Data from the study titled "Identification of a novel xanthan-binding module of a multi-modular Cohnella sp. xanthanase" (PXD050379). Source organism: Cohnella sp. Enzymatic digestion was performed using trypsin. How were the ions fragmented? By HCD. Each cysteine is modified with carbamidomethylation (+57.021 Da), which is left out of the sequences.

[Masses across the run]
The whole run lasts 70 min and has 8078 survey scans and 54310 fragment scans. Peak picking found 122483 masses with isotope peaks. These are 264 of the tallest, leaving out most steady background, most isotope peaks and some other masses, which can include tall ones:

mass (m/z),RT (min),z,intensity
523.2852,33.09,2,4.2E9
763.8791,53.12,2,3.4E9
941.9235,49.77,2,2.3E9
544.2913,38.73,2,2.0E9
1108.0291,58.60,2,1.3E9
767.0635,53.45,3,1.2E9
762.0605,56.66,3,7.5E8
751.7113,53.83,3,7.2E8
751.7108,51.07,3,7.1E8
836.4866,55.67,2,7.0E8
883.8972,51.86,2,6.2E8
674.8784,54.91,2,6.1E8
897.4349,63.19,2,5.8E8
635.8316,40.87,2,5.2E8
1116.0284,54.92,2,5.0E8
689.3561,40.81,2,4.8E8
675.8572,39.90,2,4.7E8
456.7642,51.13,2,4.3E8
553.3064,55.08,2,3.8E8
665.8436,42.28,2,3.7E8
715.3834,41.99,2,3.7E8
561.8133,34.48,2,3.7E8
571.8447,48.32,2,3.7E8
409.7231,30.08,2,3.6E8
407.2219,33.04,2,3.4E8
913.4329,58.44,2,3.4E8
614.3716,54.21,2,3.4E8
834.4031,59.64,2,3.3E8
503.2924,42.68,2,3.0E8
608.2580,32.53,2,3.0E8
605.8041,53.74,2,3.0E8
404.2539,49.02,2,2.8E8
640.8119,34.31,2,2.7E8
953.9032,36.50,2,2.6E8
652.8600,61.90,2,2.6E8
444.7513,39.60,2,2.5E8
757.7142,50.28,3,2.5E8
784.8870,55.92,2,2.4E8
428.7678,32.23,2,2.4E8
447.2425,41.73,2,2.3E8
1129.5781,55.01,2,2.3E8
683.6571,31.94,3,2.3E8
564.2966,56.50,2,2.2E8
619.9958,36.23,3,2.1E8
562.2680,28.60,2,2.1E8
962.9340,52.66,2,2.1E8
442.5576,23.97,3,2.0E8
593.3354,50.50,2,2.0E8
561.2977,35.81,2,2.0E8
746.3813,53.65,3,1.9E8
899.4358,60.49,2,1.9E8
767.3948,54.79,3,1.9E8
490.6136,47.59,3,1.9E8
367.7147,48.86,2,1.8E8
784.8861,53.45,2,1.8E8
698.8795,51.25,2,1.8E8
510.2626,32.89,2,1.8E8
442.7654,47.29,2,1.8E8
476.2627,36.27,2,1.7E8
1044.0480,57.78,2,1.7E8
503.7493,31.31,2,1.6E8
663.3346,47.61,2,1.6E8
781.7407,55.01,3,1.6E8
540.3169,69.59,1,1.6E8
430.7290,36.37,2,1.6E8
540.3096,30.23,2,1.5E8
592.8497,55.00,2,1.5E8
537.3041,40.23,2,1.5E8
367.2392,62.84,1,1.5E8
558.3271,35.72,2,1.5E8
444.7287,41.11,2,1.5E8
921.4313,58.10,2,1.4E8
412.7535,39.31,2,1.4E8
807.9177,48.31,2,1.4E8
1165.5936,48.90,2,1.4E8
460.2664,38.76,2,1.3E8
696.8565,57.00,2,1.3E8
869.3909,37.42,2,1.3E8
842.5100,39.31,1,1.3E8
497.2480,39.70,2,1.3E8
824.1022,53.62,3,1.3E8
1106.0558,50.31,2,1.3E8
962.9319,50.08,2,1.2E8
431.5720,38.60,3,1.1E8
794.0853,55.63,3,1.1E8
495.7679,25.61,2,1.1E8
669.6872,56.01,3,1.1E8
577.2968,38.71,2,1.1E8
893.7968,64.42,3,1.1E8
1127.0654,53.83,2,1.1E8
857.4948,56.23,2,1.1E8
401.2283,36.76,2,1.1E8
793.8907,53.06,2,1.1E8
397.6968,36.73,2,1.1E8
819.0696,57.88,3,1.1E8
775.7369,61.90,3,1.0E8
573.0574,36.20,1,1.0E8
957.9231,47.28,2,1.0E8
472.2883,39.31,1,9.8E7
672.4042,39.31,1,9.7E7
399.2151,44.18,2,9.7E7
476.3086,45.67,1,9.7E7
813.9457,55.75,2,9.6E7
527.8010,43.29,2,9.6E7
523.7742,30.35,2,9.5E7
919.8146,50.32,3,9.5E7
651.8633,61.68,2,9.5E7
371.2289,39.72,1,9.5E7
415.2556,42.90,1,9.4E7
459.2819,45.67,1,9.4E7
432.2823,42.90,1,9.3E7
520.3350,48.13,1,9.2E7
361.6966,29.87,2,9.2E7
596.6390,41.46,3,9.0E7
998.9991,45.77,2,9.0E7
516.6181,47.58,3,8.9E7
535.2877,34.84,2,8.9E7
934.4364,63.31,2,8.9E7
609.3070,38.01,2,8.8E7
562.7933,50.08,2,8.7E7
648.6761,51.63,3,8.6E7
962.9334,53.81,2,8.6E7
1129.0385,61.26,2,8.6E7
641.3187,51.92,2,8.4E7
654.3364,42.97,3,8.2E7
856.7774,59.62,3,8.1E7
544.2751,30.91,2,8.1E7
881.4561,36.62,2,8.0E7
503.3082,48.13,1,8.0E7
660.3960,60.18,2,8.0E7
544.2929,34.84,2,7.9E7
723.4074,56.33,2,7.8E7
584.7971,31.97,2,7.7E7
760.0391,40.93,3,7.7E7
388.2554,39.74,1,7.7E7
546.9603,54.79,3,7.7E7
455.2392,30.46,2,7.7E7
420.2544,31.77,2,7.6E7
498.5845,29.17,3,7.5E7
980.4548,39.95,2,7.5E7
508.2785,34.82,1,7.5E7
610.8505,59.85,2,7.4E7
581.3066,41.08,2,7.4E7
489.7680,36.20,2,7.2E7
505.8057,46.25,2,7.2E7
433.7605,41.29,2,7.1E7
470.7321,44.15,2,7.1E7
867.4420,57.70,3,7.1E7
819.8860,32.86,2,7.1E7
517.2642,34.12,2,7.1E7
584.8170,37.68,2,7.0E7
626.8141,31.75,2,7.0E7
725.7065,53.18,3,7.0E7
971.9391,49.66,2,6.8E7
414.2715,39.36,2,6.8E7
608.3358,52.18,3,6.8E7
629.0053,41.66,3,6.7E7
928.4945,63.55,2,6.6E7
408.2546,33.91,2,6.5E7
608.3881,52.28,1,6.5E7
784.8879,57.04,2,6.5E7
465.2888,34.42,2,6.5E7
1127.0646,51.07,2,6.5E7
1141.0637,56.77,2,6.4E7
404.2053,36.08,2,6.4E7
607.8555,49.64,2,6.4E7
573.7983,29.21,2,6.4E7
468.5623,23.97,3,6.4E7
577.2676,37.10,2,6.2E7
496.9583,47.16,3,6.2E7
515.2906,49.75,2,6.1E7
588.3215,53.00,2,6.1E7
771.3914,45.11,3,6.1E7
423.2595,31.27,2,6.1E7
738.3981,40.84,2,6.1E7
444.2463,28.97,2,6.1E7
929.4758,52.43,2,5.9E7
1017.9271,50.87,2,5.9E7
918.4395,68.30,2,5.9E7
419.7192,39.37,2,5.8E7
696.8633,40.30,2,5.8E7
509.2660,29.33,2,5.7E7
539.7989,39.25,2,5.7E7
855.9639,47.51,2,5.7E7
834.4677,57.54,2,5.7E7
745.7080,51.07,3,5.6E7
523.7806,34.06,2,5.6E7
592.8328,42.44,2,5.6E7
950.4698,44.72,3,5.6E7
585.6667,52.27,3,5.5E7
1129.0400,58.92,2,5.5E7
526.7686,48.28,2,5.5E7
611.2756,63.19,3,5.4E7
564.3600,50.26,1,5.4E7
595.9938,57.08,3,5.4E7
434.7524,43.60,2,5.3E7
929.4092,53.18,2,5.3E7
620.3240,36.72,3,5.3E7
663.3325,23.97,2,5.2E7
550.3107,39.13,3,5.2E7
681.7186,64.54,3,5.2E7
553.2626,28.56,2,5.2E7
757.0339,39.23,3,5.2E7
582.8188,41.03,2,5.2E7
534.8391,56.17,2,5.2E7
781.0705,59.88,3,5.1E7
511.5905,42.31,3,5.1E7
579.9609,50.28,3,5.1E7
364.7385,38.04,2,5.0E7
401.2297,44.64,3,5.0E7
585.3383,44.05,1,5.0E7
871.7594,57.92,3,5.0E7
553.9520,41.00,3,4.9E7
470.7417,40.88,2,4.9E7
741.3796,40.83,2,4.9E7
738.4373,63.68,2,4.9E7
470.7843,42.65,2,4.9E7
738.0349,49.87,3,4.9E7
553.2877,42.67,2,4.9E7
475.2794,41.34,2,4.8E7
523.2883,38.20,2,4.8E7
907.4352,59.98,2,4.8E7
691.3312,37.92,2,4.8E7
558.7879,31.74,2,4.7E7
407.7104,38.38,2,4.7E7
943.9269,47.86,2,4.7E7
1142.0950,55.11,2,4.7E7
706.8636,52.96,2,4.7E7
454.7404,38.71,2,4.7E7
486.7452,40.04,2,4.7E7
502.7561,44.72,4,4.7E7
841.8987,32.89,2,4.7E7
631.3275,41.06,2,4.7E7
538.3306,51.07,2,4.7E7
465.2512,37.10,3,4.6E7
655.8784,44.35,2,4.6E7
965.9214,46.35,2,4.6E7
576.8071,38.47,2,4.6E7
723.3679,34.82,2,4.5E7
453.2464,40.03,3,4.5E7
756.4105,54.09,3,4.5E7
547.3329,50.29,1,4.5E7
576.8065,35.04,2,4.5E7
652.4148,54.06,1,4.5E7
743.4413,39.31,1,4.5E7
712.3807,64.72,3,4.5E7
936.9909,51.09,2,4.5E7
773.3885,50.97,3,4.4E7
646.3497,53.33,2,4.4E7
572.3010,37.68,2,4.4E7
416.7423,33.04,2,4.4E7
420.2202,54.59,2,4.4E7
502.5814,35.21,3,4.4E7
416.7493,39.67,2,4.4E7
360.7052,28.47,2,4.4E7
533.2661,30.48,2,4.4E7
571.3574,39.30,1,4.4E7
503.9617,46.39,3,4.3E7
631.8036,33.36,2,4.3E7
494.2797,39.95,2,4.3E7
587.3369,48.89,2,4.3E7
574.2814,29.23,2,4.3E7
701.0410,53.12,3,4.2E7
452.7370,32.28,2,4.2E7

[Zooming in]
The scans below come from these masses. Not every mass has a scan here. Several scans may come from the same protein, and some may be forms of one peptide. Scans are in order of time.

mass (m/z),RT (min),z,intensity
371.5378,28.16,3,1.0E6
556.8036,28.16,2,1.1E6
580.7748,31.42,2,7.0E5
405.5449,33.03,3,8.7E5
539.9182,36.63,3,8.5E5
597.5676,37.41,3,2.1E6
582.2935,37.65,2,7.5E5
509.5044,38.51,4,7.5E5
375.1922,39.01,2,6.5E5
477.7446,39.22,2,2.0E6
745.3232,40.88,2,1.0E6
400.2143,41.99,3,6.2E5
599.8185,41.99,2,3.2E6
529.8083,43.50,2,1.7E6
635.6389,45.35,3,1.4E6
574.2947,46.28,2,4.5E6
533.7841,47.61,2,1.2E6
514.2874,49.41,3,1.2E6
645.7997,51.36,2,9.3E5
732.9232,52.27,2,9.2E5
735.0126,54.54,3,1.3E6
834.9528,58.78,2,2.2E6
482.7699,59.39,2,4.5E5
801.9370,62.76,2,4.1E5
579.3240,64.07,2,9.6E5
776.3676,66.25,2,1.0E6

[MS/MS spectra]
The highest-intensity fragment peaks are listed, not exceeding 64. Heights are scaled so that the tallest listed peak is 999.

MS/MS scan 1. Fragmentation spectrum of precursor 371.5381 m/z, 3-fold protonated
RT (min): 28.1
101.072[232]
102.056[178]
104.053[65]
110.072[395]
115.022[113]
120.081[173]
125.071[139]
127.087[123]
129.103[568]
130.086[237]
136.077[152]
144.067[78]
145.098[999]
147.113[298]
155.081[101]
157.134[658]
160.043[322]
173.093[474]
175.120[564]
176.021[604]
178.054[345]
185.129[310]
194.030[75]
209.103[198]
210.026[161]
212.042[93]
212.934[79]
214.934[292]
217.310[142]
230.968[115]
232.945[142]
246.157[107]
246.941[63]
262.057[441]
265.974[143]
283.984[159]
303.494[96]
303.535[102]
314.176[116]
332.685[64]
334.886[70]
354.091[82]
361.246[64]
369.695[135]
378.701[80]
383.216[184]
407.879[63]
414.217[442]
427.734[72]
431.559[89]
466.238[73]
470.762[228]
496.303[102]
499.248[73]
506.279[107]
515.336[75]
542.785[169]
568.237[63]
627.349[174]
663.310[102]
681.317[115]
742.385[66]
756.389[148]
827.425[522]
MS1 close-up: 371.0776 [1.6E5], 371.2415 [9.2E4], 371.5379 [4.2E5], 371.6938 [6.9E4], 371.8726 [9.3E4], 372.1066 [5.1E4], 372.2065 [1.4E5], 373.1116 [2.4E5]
Peptide candidates: {"TAIAEHETLK": 0.99}
Peak assignments:
147.113	y1
361.246	y3
627.349	y5
314.176	y5 2+
756.389	y6
378.701	y6 2+
827.425	y7
414.217	y7 2+
470.762	y8 2+
506.279	y9 2+
173.093	b2
129.103	y1-H2O
130.086	y1-NH3
369.695	y6-H2O 2+
155.081	b2-H2O
145.098	a2
102.056	imm(E)
110.072	imm(H)

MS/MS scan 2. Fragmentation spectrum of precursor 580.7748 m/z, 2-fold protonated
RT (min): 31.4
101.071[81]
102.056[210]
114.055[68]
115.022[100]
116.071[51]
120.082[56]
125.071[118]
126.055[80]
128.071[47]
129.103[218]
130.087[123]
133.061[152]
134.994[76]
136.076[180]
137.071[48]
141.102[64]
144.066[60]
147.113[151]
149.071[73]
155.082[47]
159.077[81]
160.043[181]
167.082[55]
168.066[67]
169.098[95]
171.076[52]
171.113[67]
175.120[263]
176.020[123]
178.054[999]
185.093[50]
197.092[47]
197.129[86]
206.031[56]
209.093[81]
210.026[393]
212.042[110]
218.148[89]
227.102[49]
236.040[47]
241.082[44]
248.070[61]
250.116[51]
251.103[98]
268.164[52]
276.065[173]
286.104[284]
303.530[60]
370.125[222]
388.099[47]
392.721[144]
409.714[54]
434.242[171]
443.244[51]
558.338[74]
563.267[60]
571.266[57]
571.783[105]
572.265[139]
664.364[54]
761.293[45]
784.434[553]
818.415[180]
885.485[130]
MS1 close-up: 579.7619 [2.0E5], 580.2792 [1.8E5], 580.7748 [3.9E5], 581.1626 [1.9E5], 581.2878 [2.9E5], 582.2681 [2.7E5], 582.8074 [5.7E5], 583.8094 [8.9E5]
Peptide candidates: {"DCTPEQAAIR": 0.90}
Peak assignments:
175.120	y1
558.338	y5
784.434	y7
392.721	y7 2+
885.485	y8
443.244	y8 2+
276.065	b2
434.242	y8-H2O 2+
248.070	a2
572.265	p-NH3 2+
101.071	imm(Q)
102.056	imm(E)

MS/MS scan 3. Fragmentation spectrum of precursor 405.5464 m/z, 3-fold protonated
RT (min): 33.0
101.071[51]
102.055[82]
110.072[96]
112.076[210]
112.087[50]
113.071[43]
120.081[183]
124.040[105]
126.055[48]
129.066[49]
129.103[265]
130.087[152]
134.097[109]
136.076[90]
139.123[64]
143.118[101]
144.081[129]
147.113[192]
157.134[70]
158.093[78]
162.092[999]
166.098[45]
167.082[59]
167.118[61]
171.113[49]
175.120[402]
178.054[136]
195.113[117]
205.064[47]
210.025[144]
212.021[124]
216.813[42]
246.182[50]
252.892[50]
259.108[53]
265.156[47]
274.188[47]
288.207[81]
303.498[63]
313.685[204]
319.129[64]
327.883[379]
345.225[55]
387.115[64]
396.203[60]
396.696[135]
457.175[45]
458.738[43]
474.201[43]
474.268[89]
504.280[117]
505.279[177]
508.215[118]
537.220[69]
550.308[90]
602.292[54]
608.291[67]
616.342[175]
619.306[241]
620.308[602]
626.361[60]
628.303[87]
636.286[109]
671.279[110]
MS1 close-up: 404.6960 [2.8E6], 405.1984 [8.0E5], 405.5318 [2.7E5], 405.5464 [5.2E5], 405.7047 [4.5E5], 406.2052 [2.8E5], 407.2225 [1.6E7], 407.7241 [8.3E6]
Peptide candidates: {"GM[+15.9949]LGLVSEQHK": 0.90}
Peak assignments:
147.113	y1
628.303	y5
205.064	b2
129.103	y1-H2O
130.087	y1-NH3
101.071	imm(Q)
102.055	imm(E)
110.072	imm(H)

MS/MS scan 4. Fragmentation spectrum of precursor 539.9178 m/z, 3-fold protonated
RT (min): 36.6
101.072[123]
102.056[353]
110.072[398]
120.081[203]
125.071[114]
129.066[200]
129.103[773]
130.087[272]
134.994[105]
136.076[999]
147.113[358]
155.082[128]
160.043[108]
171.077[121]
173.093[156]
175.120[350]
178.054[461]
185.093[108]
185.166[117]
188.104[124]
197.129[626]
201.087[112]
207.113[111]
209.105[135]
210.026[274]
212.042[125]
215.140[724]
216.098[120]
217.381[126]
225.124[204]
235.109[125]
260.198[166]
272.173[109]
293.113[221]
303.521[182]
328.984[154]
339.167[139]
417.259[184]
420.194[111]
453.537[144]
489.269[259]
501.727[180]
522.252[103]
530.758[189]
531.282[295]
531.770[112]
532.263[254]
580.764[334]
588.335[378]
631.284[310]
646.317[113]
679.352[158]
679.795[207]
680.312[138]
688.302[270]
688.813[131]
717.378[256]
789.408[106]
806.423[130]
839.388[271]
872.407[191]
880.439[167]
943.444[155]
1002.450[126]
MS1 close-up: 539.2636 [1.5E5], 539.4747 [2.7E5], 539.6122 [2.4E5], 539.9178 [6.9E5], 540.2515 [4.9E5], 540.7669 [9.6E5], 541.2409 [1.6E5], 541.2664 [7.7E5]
Peptide candidates: {"EINTGTYCFDNRK": 0.99}
Peak assignments:
147.113	y1
417.259	y3
679.352	y5
839.388	y6
420.194	y6 2+
1002.450	y7
501.727	y7 2+
580.764	y9 2+
631.284	y10 2+
688.302	y11 2+
129.103	y1-H2O
130.087	y1-NH3
679.795	y11-NH3 2+
225.124	b2-H2O
339.167	b3-H2O
102.056	a1
215.140	a2
120.081	imm(F)
136.076	imm(Y)

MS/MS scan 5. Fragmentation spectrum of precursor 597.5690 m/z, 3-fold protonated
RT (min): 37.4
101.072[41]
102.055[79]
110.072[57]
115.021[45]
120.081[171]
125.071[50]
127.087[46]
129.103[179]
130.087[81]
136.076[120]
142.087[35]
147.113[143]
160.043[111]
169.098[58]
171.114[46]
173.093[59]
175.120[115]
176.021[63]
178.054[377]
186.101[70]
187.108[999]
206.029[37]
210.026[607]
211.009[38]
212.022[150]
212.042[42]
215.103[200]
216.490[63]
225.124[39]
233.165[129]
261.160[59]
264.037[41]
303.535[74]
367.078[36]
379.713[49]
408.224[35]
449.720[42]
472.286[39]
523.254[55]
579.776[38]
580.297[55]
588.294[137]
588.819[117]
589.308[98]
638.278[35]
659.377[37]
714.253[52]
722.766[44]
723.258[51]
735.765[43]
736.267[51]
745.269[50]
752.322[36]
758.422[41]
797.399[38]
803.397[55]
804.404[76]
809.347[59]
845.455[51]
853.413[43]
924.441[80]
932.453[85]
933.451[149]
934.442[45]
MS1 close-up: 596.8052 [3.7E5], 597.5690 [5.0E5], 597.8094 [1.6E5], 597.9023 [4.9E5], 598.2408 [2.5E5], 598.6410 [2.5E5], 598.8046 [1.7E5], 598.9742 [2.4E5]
Peptide candidates: no peptide assigned

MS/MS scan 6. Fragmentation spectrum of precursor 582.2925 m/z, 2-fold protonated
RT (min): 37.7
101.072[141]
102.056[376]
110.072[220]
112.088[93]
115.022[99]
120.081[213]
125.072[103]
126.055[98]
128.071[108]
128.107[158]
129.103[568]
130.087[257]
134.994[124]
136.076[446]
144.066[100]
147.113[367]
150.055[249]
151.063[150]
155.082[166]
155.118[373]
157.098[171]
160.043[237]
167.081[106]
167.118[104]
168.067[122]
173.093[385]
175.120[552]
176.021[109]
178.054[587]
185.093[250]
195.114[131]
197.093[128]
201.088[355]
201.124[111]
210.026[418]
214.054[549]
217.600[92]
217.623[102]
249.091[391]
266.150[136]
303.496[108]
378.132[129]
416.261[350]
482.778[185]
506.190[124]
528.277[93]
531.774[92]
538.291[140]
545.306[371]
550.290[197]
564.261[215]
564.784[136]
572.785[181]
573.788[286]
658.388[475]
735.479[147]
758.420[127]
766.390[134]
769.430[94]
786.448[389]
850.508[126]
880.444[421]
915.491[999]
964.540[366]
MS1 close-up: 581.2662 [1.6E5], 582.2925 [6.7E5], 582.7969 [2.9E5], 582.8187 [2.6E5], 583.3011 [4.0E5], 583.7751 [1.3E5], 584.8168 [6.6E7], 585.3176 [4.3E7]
Peptide candidates: {"TM[+15.9949]EQLEGALR": 0.99}
Peak assignments:
175.120	y1
416.261	y4
545.306	y5
658.388	y6
786.448	y7
915.491	y8
531.774	y9 2+
249.091	b2
378.132	b3
506.190	b4
528.277	y5-NH3
769.430	y7-NH3
185.093	b2-CH4SO
550.290	p-CH4SO 2+
101.072	imm(Q)
102.056	imm(E)
112.088	imm(R-NH3)

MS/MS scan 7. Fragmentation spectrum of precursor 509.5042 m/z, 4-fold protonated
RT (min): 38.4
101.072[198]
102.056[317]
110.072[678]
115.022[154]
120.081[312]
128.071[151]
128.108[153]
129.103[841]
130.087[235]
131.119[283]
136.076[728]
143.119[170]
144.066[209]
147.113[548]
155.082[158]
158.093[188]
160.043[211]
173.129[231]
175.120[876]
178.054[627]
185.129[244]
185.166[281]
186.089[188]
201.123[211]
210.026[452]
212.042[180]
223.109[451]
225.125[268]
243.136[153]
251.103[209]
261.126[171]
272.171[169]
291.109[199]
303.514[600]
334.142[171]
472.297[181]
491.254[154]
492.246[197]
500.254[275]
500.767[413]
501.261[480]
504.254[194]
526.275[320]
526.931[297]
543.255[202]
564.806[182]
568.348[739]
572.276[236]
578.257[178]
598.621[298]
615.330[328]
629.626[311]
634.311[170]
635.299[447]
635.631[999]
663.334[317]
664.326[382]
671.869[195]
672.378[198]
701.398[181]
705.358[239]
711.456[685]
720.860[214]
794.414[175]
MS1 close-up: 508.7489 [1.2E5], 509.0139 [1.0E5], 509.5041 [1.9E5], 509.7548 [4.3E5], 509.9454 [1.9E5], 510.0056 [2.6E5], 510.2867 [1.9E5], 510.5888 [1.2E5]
Peptide candidates: {"LQTDHIELYQMHHVDR": 0.90}
Peak assignments:
175.120	y1
526.275	y4
663.334	y5
543.255	y8 2+
720.860	y11 2+
598.621	y14 3+
158.093	y1-NH3
225.125	b2-NH3
578.257	b5-NH3
101.072	imm(Q)
102.056	imm(E)
110.072	imm(H)
136.076	imm(Y)

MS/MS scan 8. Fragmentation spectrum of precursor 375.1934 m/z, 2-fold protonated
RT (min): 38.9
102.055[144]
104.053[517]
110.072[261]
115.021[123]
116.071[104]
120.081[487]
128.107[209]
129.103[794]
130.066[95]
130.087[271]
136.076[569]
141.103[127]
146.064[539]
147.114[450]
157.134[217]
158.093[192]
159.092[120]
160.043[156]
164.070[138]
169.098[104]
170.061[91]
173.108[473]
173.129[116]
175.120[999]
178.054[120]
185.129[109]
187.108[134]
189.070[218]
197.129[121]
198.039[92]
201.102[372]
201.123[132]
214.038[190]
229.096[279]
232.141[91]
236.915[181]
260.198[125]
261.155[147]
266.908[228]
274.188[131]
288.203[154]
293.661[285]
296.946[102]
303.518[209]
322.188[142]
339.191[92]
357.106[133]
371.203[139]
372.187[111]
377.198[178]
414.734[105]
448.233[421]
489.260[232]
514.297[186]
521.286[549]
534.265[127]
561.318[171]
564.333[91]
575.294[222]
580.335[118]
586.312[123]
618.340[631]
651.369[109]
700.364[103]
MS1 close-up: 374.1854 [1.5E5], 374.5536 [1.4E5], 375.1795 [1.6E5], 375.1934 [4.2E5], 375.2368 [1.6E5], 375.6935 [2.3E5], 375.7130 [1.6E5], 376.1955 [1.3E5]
Peptide candidates: {"MGLAAMR": 0.90}
Peak assignments:
175.120	y1
377.198	y3
448.233	y4
561.318	y5
618.340	y6
189.070	b2
158.093	y1-NH3
104.053	imm(M)

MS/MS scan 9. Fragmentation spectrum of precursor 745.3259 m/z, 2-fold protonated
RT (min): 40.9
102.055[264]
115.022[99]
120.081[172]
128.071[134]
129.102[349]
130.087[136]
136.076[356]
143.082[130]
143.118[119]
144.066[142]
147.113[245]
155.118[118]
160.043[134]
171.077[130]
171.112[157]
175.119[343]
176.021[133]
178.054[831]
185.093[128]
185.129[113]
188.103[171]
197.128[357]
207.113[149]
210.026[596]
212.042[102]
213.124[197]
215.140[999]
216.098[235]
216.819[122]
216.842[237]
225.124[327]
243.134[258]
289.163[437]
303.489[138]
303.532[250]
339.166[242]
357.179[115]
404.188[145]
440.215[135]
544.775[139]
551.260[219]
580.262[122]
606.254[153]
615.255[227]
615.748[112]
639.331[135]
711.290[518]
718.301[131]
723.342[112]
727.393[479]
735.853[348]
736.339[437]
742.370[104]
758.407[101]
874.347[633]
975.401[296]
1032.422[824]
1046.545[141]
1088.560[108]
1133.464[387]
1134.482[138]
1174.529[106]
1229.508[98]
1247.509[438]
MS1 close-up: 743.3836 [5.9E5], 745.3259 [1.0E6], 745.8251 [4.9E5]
Relative to scan 4, this peptide measures about 128.09 Da lighter. Moved by the same mass: scan 4's y3 to 289.163 (y2 here), y5 to 551.260 (y4 here), y6 to 711.290 (y5 here), y7 to 874.347 (y6 here).
Peptide candidates: {"EINTGTYCFDNR": 0.99}
Peak assignments:
175.119	y1
289.163	y2
404.188	y3
551.260	y4
711.290	y5
874.347	y6
975.401	y7
1032.422	y8
1133.464	y9
1247.509	y10
243.134	b2
357.179	b3
1229.508	y10-H2O
615.255	y10-H2O 2+
615.748	y10-NH3 2+
225.124	b2-H2O
339.166	b3-H2O
440.215	b4-H2O
102.055	a1
215.140	a2
188.103	internal NT-CO
216.098	internal NT
120.081	imm(F)
136.076	imm(Y)

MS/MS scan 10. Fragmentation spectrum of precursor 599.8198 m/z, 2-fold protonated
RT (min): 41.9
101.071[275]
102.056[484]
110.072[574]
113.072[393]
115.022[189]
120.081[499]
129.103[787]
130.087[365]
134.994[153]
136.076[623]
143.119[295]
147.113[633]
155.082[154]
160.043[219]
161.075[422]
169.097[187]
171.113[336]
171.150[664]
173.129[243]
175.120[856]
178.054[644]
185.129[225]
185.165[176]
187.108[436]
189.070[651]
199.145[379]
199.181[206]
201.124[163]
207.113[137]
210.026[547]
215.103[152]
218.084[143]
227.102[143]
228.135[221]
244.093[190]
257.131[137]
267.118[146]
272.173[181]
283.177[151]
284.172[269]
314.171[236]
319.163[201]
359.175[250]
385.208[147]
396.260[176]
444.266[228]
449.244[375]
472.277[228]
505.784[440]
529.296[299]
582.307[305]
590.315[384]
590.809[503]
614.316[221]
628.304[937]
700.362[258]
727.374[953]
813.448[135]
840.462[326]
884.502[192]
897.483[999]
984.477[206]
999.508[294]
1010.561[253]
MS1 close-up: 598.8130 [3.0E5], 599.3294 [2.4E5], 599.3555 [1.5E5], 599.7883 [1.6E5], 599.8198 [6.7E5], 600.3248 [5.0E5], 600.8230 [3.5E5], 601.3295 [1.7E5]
Against scan 3, this peptide measures about 15.99 Da lighter. Shared peaks include scan 3's y1 and y5. Moved by the same mass: scan 3's b2 to 189.070.
Peptide candidates: {"GMLGLVSEQHK": 0.99}
Peak assignments:
147.113	y1
284.172	y2
628.304	y5
727.374	y6
840.462	y7
897.483	y8
449.244	y8 2+
1010.561	y9
505.784	y9 2+
189.070	b2
359.175	b4
129.103	y1-H2O
130.087	y1-NH3
161.075	a2
590.809	p-H2O 2+
101.071	imm(Q)
102.056	imm(E)
110.072	imm(H)

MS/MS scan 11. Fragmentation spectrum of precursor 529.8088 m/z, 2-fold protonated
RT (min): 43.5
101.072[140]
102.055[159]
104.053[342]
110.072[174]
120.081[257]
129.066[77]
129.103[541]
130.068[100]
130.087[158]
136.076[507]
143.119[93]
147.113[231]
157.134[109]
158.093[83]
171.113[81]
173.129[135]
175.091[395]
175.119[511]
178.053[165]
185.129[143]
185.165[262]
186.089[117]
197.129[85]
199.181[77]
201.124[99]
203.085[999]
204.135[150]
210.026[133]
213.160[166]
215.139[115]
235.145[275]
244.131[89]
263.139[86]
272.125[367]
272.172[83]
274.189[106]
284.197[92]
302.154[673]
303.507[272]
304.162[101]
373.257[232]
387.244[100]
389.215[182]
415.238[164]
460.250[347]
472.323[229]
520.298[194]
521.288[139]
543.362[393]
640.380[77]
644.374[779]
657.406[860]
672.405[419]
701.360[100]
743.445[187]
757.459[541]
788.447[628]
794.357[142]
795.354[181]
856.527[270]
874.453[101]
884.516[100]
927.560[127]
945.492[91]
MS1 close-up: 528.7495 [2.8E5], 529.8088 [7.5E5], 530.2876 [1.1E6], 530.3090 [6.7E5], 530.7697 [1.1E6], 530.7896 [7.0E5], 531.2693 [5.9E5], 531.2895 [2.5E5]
Peptide candidates: {"MAVILAAGQGK": 0.99}
Peak assignments:
147.113	y1
204.135	y2
389.215	y4
460.250	y5
644.374	y7
757.459	y8
856.527	y9
927.560	y10
203.085	b2
302.154	b3
415.238	b4
129.103	y1-H2O
130.087	y1-NH3
175.091	a2
387.244	a4
521.288	p-NH3 2+
284.197	internal AVI
101.072	imm(Q)
104.053	imm(M)

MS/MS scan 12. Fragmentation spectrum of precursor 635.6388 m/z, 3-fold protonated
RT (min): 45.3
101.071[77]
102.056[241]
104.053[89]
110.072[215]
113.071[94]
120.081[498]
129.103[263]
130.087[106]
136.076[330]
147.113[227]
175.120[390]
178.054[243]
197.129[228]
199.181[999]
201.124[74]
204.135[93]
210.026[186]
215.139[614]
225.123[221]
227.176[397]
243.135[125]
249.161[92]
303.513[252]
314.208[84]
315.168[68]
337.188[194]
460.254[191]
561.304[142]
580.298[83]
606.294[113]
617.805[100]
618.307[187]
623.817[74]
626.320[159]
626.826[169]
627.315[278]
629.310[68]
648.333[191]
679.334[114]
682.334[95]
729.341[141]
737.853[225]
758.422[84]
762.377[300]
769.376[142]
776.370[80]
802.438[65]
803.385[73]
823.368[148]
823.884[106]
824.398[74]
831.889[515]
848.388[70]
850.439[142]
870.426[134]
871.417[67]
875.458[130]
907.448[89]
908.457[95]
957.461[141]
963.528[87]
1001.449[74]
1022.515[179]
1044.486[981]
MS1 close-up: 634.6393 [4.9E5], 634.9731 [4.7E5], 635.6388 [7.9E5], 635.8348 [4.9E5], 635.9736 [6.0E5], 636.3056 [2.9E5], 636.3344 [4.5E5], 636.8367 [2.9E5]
Peptide candidates: {"QLGMNDSHFINSTGLDR": 0.99}
Peak assignments:
175.120	y1
460.254	y4
561.304	y5
648.333	y6
762.377	y7
875.458	y8
1022.515	y9
580.298	y10 2+
623.817	y11 2+
729.341	y13-H2O 2+
823.368	y15-H2O 2+
225.123	b2-NH3
101.071	a1
315.168	internal INS
104.053	imm(M)
110.072	imm(H)
120.081	imm(F)

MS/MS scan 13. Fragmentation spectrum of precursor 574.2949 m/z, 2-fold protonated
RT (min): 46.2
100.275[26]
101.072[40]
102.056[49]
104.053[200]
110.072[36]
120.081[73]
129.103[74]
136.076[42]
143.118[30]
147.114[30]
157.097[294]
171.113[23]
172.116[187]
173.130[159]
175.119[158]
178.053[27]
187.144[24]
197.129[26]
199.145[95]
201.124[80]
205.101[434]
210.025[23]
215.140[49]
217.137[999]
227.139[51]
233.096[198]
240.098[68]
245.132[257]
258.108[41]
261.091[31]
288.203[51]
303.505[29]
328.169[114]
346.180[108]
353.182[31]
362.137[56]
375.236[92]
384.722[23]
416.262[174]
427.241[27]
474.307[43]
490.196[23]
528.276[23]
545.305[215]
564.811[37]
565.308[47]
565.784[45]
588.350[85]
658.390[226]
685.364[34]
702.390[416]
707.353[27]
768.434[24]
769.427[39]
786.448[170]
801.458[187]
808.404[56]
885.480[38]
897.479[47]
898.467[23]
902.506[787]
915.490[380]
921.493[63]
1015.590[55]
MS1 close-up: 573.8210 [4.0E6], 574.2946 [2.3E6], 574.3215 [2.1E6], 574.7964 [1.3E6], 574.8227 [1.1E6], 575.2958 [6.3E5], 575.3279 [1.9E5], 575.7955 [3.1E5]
Against scan 6, this peptide measures about 16.00 Da lighter. Recurring here: that scan's y1, y4, y5, y6, y7 and y8. Moved by the same mass: scan 6's b2 to 233.096, b3 to 362.137, b4 to 490.196.
Peptide candidates: {"TMEQLEGALR": 0.99}
Peak assignments:
175.119	y1
288.203	y2
416.262	y4
545.305	y5
658.390	y6
786.448	y7
915.490	y8
233.096	b2
362.137	b3
490.196	b4
528.276	y5-NH3
768.434	y7-H2O
769.427	y7-NH3
384.722	y7-H2O 2+
897.479	y8-H2O
898.467	y8-NH3
205.101	a2
565.784	p-NH3 2+
240.098	internal EGA-H2O
258.108	internal EGA
101.072	imm(Q)
102.056	imm(E)
104.053	imm(M)
Probably co-isolated: MITVNNVSLR/2 at m/z 573.82, with b2 245.132, b3 346.180, y3 375.236, y4 474.307, y5 588.350, y6 702.390, y7 801.458, y8 902.506, y9 1015.590

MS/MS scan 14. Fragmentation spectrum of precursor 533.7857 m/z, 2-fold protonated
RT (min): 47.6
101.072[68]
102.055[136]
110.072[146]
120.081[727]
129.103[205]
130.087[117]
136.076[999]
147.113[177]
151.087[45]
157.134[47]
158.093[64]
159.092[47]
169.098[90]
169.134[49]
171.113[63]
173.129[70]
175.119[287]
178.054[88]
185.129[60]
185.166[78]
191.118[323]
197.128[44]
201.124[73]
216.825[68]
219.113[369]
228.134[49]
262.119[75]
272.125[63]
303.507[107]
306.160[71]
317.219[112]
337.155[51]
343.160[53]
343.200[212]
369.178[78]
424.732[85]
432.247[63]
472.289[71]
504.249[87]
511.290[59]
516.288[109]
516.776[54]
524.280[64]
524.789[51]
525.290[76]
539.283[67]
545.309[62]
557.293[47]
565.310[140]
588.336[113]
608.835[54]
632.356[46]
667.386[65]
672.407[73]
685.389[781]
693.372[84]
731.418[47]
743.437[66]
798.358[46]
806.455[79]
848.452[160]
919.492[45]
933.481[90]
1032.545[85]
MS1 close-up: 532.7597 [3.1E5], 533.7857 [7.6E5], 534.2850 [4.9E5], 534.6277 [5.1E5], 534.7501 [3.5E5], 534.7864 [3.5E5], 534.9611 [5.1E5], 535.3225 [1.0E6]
Peptide candidates: {"FAYPGVDGLK": 0.99}
Peak assignments:
147.113	y1
317.219	y3
432.247	y4
588.336	y6
685.389	y7
343.200	y7 2+
848.452	y8
424.732	y8 2+
919.492	y9
219.113	b2
129.103	y1-H2O
130.087	y1-NH3
667.386	y7-H2O
191.118	a2
171.113	internal GL
272.125	internal GVD
369.178	internal PGVD
539.283	internal PGVDGL
120.081	imm(F)
136.076	imm(Y)

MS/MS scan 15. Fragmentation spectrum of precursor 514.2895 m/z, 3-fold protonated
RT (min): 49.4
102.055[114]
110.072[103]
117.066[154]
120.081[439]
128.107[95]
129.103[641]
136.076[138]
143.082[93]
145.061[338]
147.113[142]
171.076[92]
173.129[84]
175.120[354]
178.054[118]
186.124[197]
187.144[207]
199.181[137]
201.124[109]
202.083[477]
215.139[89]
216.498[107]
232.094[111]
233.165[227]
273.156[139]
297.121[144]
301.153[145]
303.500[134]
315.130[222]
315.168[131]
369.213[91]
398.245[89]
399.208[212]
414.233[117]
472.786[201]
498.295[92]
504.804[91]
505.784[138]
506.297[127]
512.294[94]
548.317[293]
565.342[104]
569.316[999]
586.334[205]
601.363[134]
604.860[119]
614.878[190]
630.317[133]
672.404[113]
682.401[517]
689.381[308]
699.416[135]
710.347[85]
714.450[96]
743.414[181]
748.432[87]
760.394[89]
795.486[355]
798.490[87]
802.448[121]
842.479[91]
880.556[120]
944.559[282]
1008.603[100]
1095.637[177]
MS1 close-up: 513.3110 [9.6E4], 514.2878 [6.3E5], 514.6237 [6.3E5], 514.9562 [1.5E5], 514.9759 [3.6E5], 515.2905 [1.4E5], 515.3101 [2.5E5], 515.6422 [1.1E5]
Peptide candidates: {"SGSTISGGVLLGLSHR": 0.99}
Peak assignments:
175.120	y1
399.208	y3
512.294	y4
569.316	y5
682.401	y6
795.486	y7
398.245	y7 2+
1008.603	y10
504.804	y10 2+
1095.637	y11
548.317	y11 2+
604.860	y12 2+
145.061	b2
232.094	b3
315.130	b4-H2O
117.066	a2
202.083	internal SGG
301.153	internal SGGV
315.168	internal ISGG
110.072	imm(H)

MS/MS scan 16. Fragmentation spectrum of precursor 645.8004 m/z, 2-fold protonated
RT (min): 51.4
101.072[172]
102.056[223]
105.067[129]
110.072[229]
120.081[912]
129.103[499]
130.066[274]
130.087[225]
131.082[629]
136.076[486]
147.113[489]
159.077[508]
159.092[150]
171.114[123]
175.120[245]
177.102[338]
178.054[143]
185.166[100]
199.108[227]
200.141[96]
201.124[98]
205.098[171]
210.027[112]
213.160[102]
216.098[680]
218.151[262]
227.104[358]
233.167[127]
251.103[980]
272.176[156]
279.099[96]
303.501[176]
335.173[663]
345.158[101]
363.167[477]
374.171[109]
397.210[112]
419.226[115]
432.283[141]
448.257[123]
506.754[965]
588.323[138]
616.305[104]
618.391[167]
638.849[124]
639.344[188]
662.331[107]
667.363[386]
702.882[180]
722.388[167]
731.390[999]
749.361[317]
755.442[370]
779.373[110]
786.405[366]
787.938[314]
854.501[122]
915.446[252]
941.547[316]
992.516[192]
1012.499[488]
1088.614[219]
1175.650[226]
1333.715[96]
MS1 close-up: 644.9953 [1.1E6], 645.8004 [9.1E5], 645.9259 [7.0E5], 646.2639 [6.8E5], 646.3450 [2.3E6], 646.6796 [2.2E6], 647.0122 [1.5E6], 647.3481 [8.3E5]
Peptide candidates: {"DYPEFLEYSK": 0.99}
Peak assignments:
147.113	y1
397.210	y3
639.344	y5
786.405	y6
915.446	y7
1012.499	y8
506.754	y8 2+
279.099	b2
129.103	y1-H2O
130.087	y1-NH3
251.103	a2
374.171	internal PEF
102.056	imm(E)
120.081	imm(F)
136.076	imm(Y)

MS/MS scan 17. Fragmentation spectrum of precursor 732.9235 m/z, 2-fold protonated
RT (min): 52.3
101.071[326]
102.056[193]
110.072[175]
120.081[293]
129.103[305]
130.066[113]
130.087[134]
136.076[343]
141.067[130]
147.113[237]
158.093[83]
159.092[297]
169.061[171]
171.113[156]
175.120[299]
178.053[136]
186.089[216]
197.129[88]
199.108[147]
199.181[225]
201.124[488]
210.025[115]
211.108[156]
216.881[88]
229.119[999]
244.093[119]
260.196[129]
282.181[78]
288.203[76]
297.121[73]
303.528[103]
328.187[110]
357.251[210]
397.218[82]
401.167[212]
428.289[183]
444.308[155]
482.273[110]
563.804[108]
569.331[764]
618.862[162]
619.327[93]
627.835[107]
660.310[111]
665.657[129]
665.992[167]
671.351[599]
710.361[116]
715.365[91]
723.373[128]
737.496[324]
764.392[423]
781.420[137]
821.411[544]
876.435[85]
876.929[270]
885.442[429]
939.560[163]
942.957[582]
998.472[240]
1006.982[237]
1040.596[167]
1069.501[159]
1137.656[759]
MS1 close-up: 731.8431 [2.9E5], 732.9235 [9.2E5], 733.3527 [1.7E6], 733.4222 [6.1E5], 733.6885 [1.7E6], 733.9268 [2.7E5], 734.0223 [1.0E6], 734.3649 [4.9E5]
Peptide candidates: {"EVVPTSDPLVAPLK": 0.99}
Peak assignments:
147.113	y1
260.196	y2
357.251	y3
428.289	y4
737.496	y7
939.560	y9
1040.596	y10
1137.656	y11
569.331	y11 2+
618.862	y12 2+
229.119	b2
328.187	b3
129.103	y1-H2O
130.087	y1-NH3
211.108	b2-H2O
102.056	a1
201.124	a2
282.181	internal APL
401.167	internal PTSD

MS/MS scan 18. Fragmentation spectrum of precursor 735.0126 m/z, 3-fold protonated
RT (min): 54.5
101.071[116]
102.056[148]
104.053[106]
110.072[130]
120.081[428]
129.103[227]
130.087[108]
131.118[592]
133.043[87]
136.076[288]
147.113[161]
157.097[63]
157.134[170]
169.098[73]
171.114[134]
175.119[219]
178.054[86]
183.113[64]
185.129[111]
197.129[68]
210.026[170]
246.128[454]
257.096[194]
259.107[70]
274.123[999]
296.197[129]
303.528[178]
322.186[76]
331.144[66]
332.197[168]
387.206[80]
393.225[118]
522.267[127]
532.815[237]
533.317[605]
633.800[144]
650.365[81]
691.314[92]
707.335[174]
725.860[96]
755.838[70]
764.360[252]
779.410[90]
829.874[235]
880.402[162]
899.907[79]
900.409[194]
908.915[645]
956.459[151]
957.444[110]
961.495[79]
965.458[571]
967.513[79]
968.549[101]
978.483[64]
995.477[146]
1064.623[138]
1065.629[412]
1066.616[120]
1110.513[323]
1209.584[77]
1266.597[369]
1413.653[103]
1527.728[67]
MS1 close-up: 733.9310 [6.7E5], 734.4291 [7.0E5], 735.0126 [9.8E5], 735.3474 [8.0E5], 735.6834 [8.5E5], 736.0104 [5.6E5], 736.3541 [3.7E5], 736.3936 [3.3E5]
Peptide candidates: unidentified

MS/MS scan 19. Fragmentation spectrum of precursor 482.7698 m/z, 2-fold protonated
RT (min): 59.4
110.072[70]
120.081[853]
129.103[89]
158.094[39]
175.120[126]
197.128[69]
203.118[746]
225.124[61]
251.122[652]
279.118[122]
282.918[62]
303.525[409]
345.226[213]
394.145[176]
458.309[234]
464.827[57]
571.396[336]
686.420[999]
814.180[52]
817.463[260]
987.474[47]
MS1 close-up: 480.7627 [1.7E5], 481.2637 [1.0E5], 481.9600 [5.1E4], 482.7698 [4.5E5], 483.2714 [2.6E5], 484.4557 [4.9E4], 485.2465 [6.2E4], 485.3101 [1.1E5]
Peptide candidates: {"FMDLLGLR": 0.99}
Peak assignments:
175.120	y1
345.226	y3
458.309	y4
571.396	y5
686.420	y6
817.463	y7
279.118	b2
394.145	b3
158.094	y1-NH3
251.122	a2
120.081	imm(F)

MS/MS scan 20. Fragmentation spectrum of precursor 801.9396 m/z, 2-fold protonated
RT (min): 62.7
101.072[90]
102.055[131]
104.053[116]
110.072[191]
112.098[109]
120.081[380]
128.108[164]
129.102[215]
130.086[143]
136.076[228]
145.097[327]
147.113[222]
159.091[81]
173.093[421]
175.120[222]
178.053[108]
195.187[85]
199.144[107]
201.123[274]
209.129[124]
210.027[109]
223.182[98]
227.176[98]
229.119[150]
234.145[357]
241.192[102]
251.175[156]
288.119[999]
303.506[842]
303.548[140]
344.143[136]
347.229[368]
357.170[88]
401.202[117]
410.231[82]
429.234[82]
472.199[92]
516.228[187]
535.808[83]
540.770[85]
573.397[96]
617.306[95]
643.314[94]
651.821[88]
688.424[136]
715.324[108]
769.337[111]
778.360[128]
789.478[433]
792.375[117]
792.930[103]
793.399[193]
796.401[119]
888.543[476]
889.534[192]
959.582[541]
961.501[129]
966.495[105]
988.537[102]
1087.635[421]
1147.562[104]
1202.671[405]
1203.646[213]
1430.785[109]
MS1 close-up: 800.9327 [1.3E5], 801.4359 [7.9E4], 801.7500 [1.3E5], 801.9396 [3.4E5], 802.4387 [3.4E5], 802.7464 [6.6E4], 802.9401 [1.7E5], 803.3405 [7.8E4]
Peptide candidates: {"TADLDQAVTDLILSK": 0.99}
Peak assignments:
147.113	y1
234.145	y2
347.229	y3
573.397	y5
688.424	y6
789.478	y7
888.543	y8
959.582	y9
1087.635	y10
1202.671	y11
1430.785	y13
173.093	b2
288.119	b3
401.202	b4
516.228	b5
715.324	b7
129.102	y1-H2O
130.086	y1-NH3
535.808	y10-NH3 2+
145.097	a2
792.930	p-H2O 2+
201.123	internal VT
227.176	internal LI
229.119	internal DL
344.143	internal DLD
429.234	internal VTDL
101.072	imm(Q)

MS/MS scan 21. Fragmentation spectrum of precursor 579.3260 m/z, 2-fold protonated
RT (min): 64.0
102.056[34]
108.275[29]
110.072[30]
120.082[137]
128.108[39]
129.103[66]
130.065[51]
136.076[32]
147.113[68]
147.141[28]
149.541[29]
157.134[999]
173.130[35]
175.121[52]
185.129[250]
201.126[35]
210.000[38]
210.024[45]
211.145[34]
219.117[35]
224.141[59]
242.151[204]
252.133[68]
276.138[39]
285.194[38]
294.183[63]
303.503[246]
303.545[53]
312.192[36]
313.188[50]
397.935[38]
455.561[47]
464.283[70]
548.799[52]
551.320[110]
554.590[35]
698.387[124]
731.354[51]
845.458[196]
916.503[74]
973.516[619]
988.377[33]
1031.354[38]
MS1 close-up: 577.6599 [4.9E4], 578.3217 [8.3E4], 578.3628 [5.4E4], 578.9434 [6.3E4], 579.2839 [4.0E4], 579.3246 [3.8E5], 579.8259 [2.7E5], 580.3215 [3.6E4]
Peptide candidates: {"AIGAFFSGLFK": 0.99}
Peak assignments:
147.113	y1
294.183	y2
464.283	y4
551.320	y5
698.387	y6
845.458	y7
916.503	y8
973.516	y9
185.129	b2
242.151	b3
313.188	b4
129.103	y1-H2O
224.141	b3-H2O
157.134	a2
285.194	a4
120.082	imm(F)

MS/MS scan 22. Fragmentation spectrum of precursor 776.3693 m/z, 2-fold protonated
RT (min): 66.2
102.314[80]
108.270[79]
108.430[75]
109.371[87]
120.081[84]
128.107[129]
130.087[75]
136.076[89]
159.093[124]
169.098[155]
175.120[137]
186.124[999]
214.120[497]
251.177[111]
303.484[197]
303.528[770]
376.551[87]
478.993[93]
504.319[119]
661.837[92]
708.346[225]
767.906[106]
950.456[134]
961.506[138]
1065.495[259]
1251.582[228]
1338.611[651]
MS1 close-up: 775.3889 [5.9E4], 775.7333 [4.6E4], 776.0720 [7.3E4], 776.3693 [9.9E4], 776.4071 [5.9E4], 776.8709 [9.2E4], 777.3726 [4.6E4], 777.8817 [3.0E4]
Peptide candidates: not identified

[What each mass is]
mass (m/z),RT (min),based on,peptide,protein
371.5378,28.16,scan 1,TAIAEHETLK,serine-type D-Ala-D-Ala carboxypeptidase (A0ABT6TR75)
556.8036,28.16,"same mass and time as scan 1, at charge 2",TAIAEHETLK,serine-type D-Ala-D-Ala carboxypeptidase (A0ABT6TR75)
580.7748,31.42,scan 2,DCTPEQAAIR,glmU
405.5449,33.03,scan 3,GM[+15.9949]LGLVSEQHK,Aldo/keto reductase (A0ABT6THZ2)
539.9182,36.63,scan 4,EINTGTYCFDNRK,glmU
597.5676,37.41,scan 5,unknown,-
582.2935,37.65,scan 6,TM[+15.9949]EQLEGALR,Aldo/keto reductase (A0ABT6THZ2)
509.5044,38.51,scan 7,LQTDHIELYQMHHVDR,Aldo/keto reductase (A0ABT6THZ2)
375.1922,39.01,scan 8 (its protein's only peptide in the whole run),MGLAAMR,nagZ (rests on one peptide)
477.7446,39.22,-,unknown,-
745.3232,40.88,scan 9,EINTGTYCFDNR,glmU
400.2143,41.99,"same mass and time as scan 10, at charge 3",GMLGLVSEQHK,Aldo/keto reductase (A0ABT6THZ2)
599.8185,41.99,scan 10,GMLGLVSEQHK,Aldo/keto reductase (A0ABT6THZ2)
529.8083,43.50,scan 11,MAVILAAGQGK,glmU
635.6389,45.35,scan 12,QLGMNDSHFINSTGLDR,serine-type D-Ala-D-Ala carboxypeptidase (A0ABT6TR75)
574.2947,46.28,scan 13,TMEQLEGALR,Aldo/keto reductase (A0ABT6THZ2)
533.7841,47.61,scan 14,FAYPGVDGLK,serine-type D-Ala-D-Ala carboxypeptidase (A0ABT6TR75)
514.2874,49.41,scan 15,SGSTISGGVLLGLSHR,uppP
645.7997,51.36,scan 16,DYPEFLEYSK,serine-type D-Ala-D-Ala carboxypeptidase (A0ABT6TR75)
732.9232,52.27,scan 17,EVVPTSDPLVAPLK,serine-type D-Ala-D-Ala carboxypeptidase (A0ABT6TR75)
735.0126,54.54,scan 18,unknown,-
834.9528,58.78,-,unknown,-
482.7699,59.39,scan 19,FMDLLGLR,uppP
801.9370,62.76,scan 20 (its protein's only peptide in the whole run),TADLDQAVTDLILSK,Aldehyde-alcohol dehydrogenase (A0A3D9ICS6) (rests on one peptide)
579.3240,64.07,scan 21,AIGAFFSGLFK,serine-type D-Ala-D-Ala carboxypeptidase (A0ABT6TR75)
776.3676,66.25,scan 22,unknown,-

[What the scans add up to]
- Scans 1, 12, 14, 16, 17 and 21: 6 peptides of serine-type D-Ala-D-Ala carboxypeptidase (KB449_30670, A0ABT6TR75, Cohnella hashimotonis). These scans cover residues 167-183, 216-225, 258-267, 330-339, 372-385 and 430-440 of its 446 residues.
- Scans 2, 4, 9 and 11: 4 peptides of Bifunctional protein GlmU (glmU, A0ABT6TUH7, Cohnella hashimotonis). These scans cover residues 4-14 and 157-179 of its 474 residues.
- Scans 3, 6, 7, 10 and 13: 3 peptides of Aldo/keto reductase (KB449_11430, A0ABT6THZ2, Cohnella hashimotonis). These scans cover residues 119-134, 178-188 and 286-295 of its 325 residues.
- Scans 15 and 19: 2 peptides of Undecaprenyl-diphosphatase (uppP, A0ABT6TT93, Cohnella hashimotonis). These scans cover residues 72-79 and 192-207 of its 291 residues.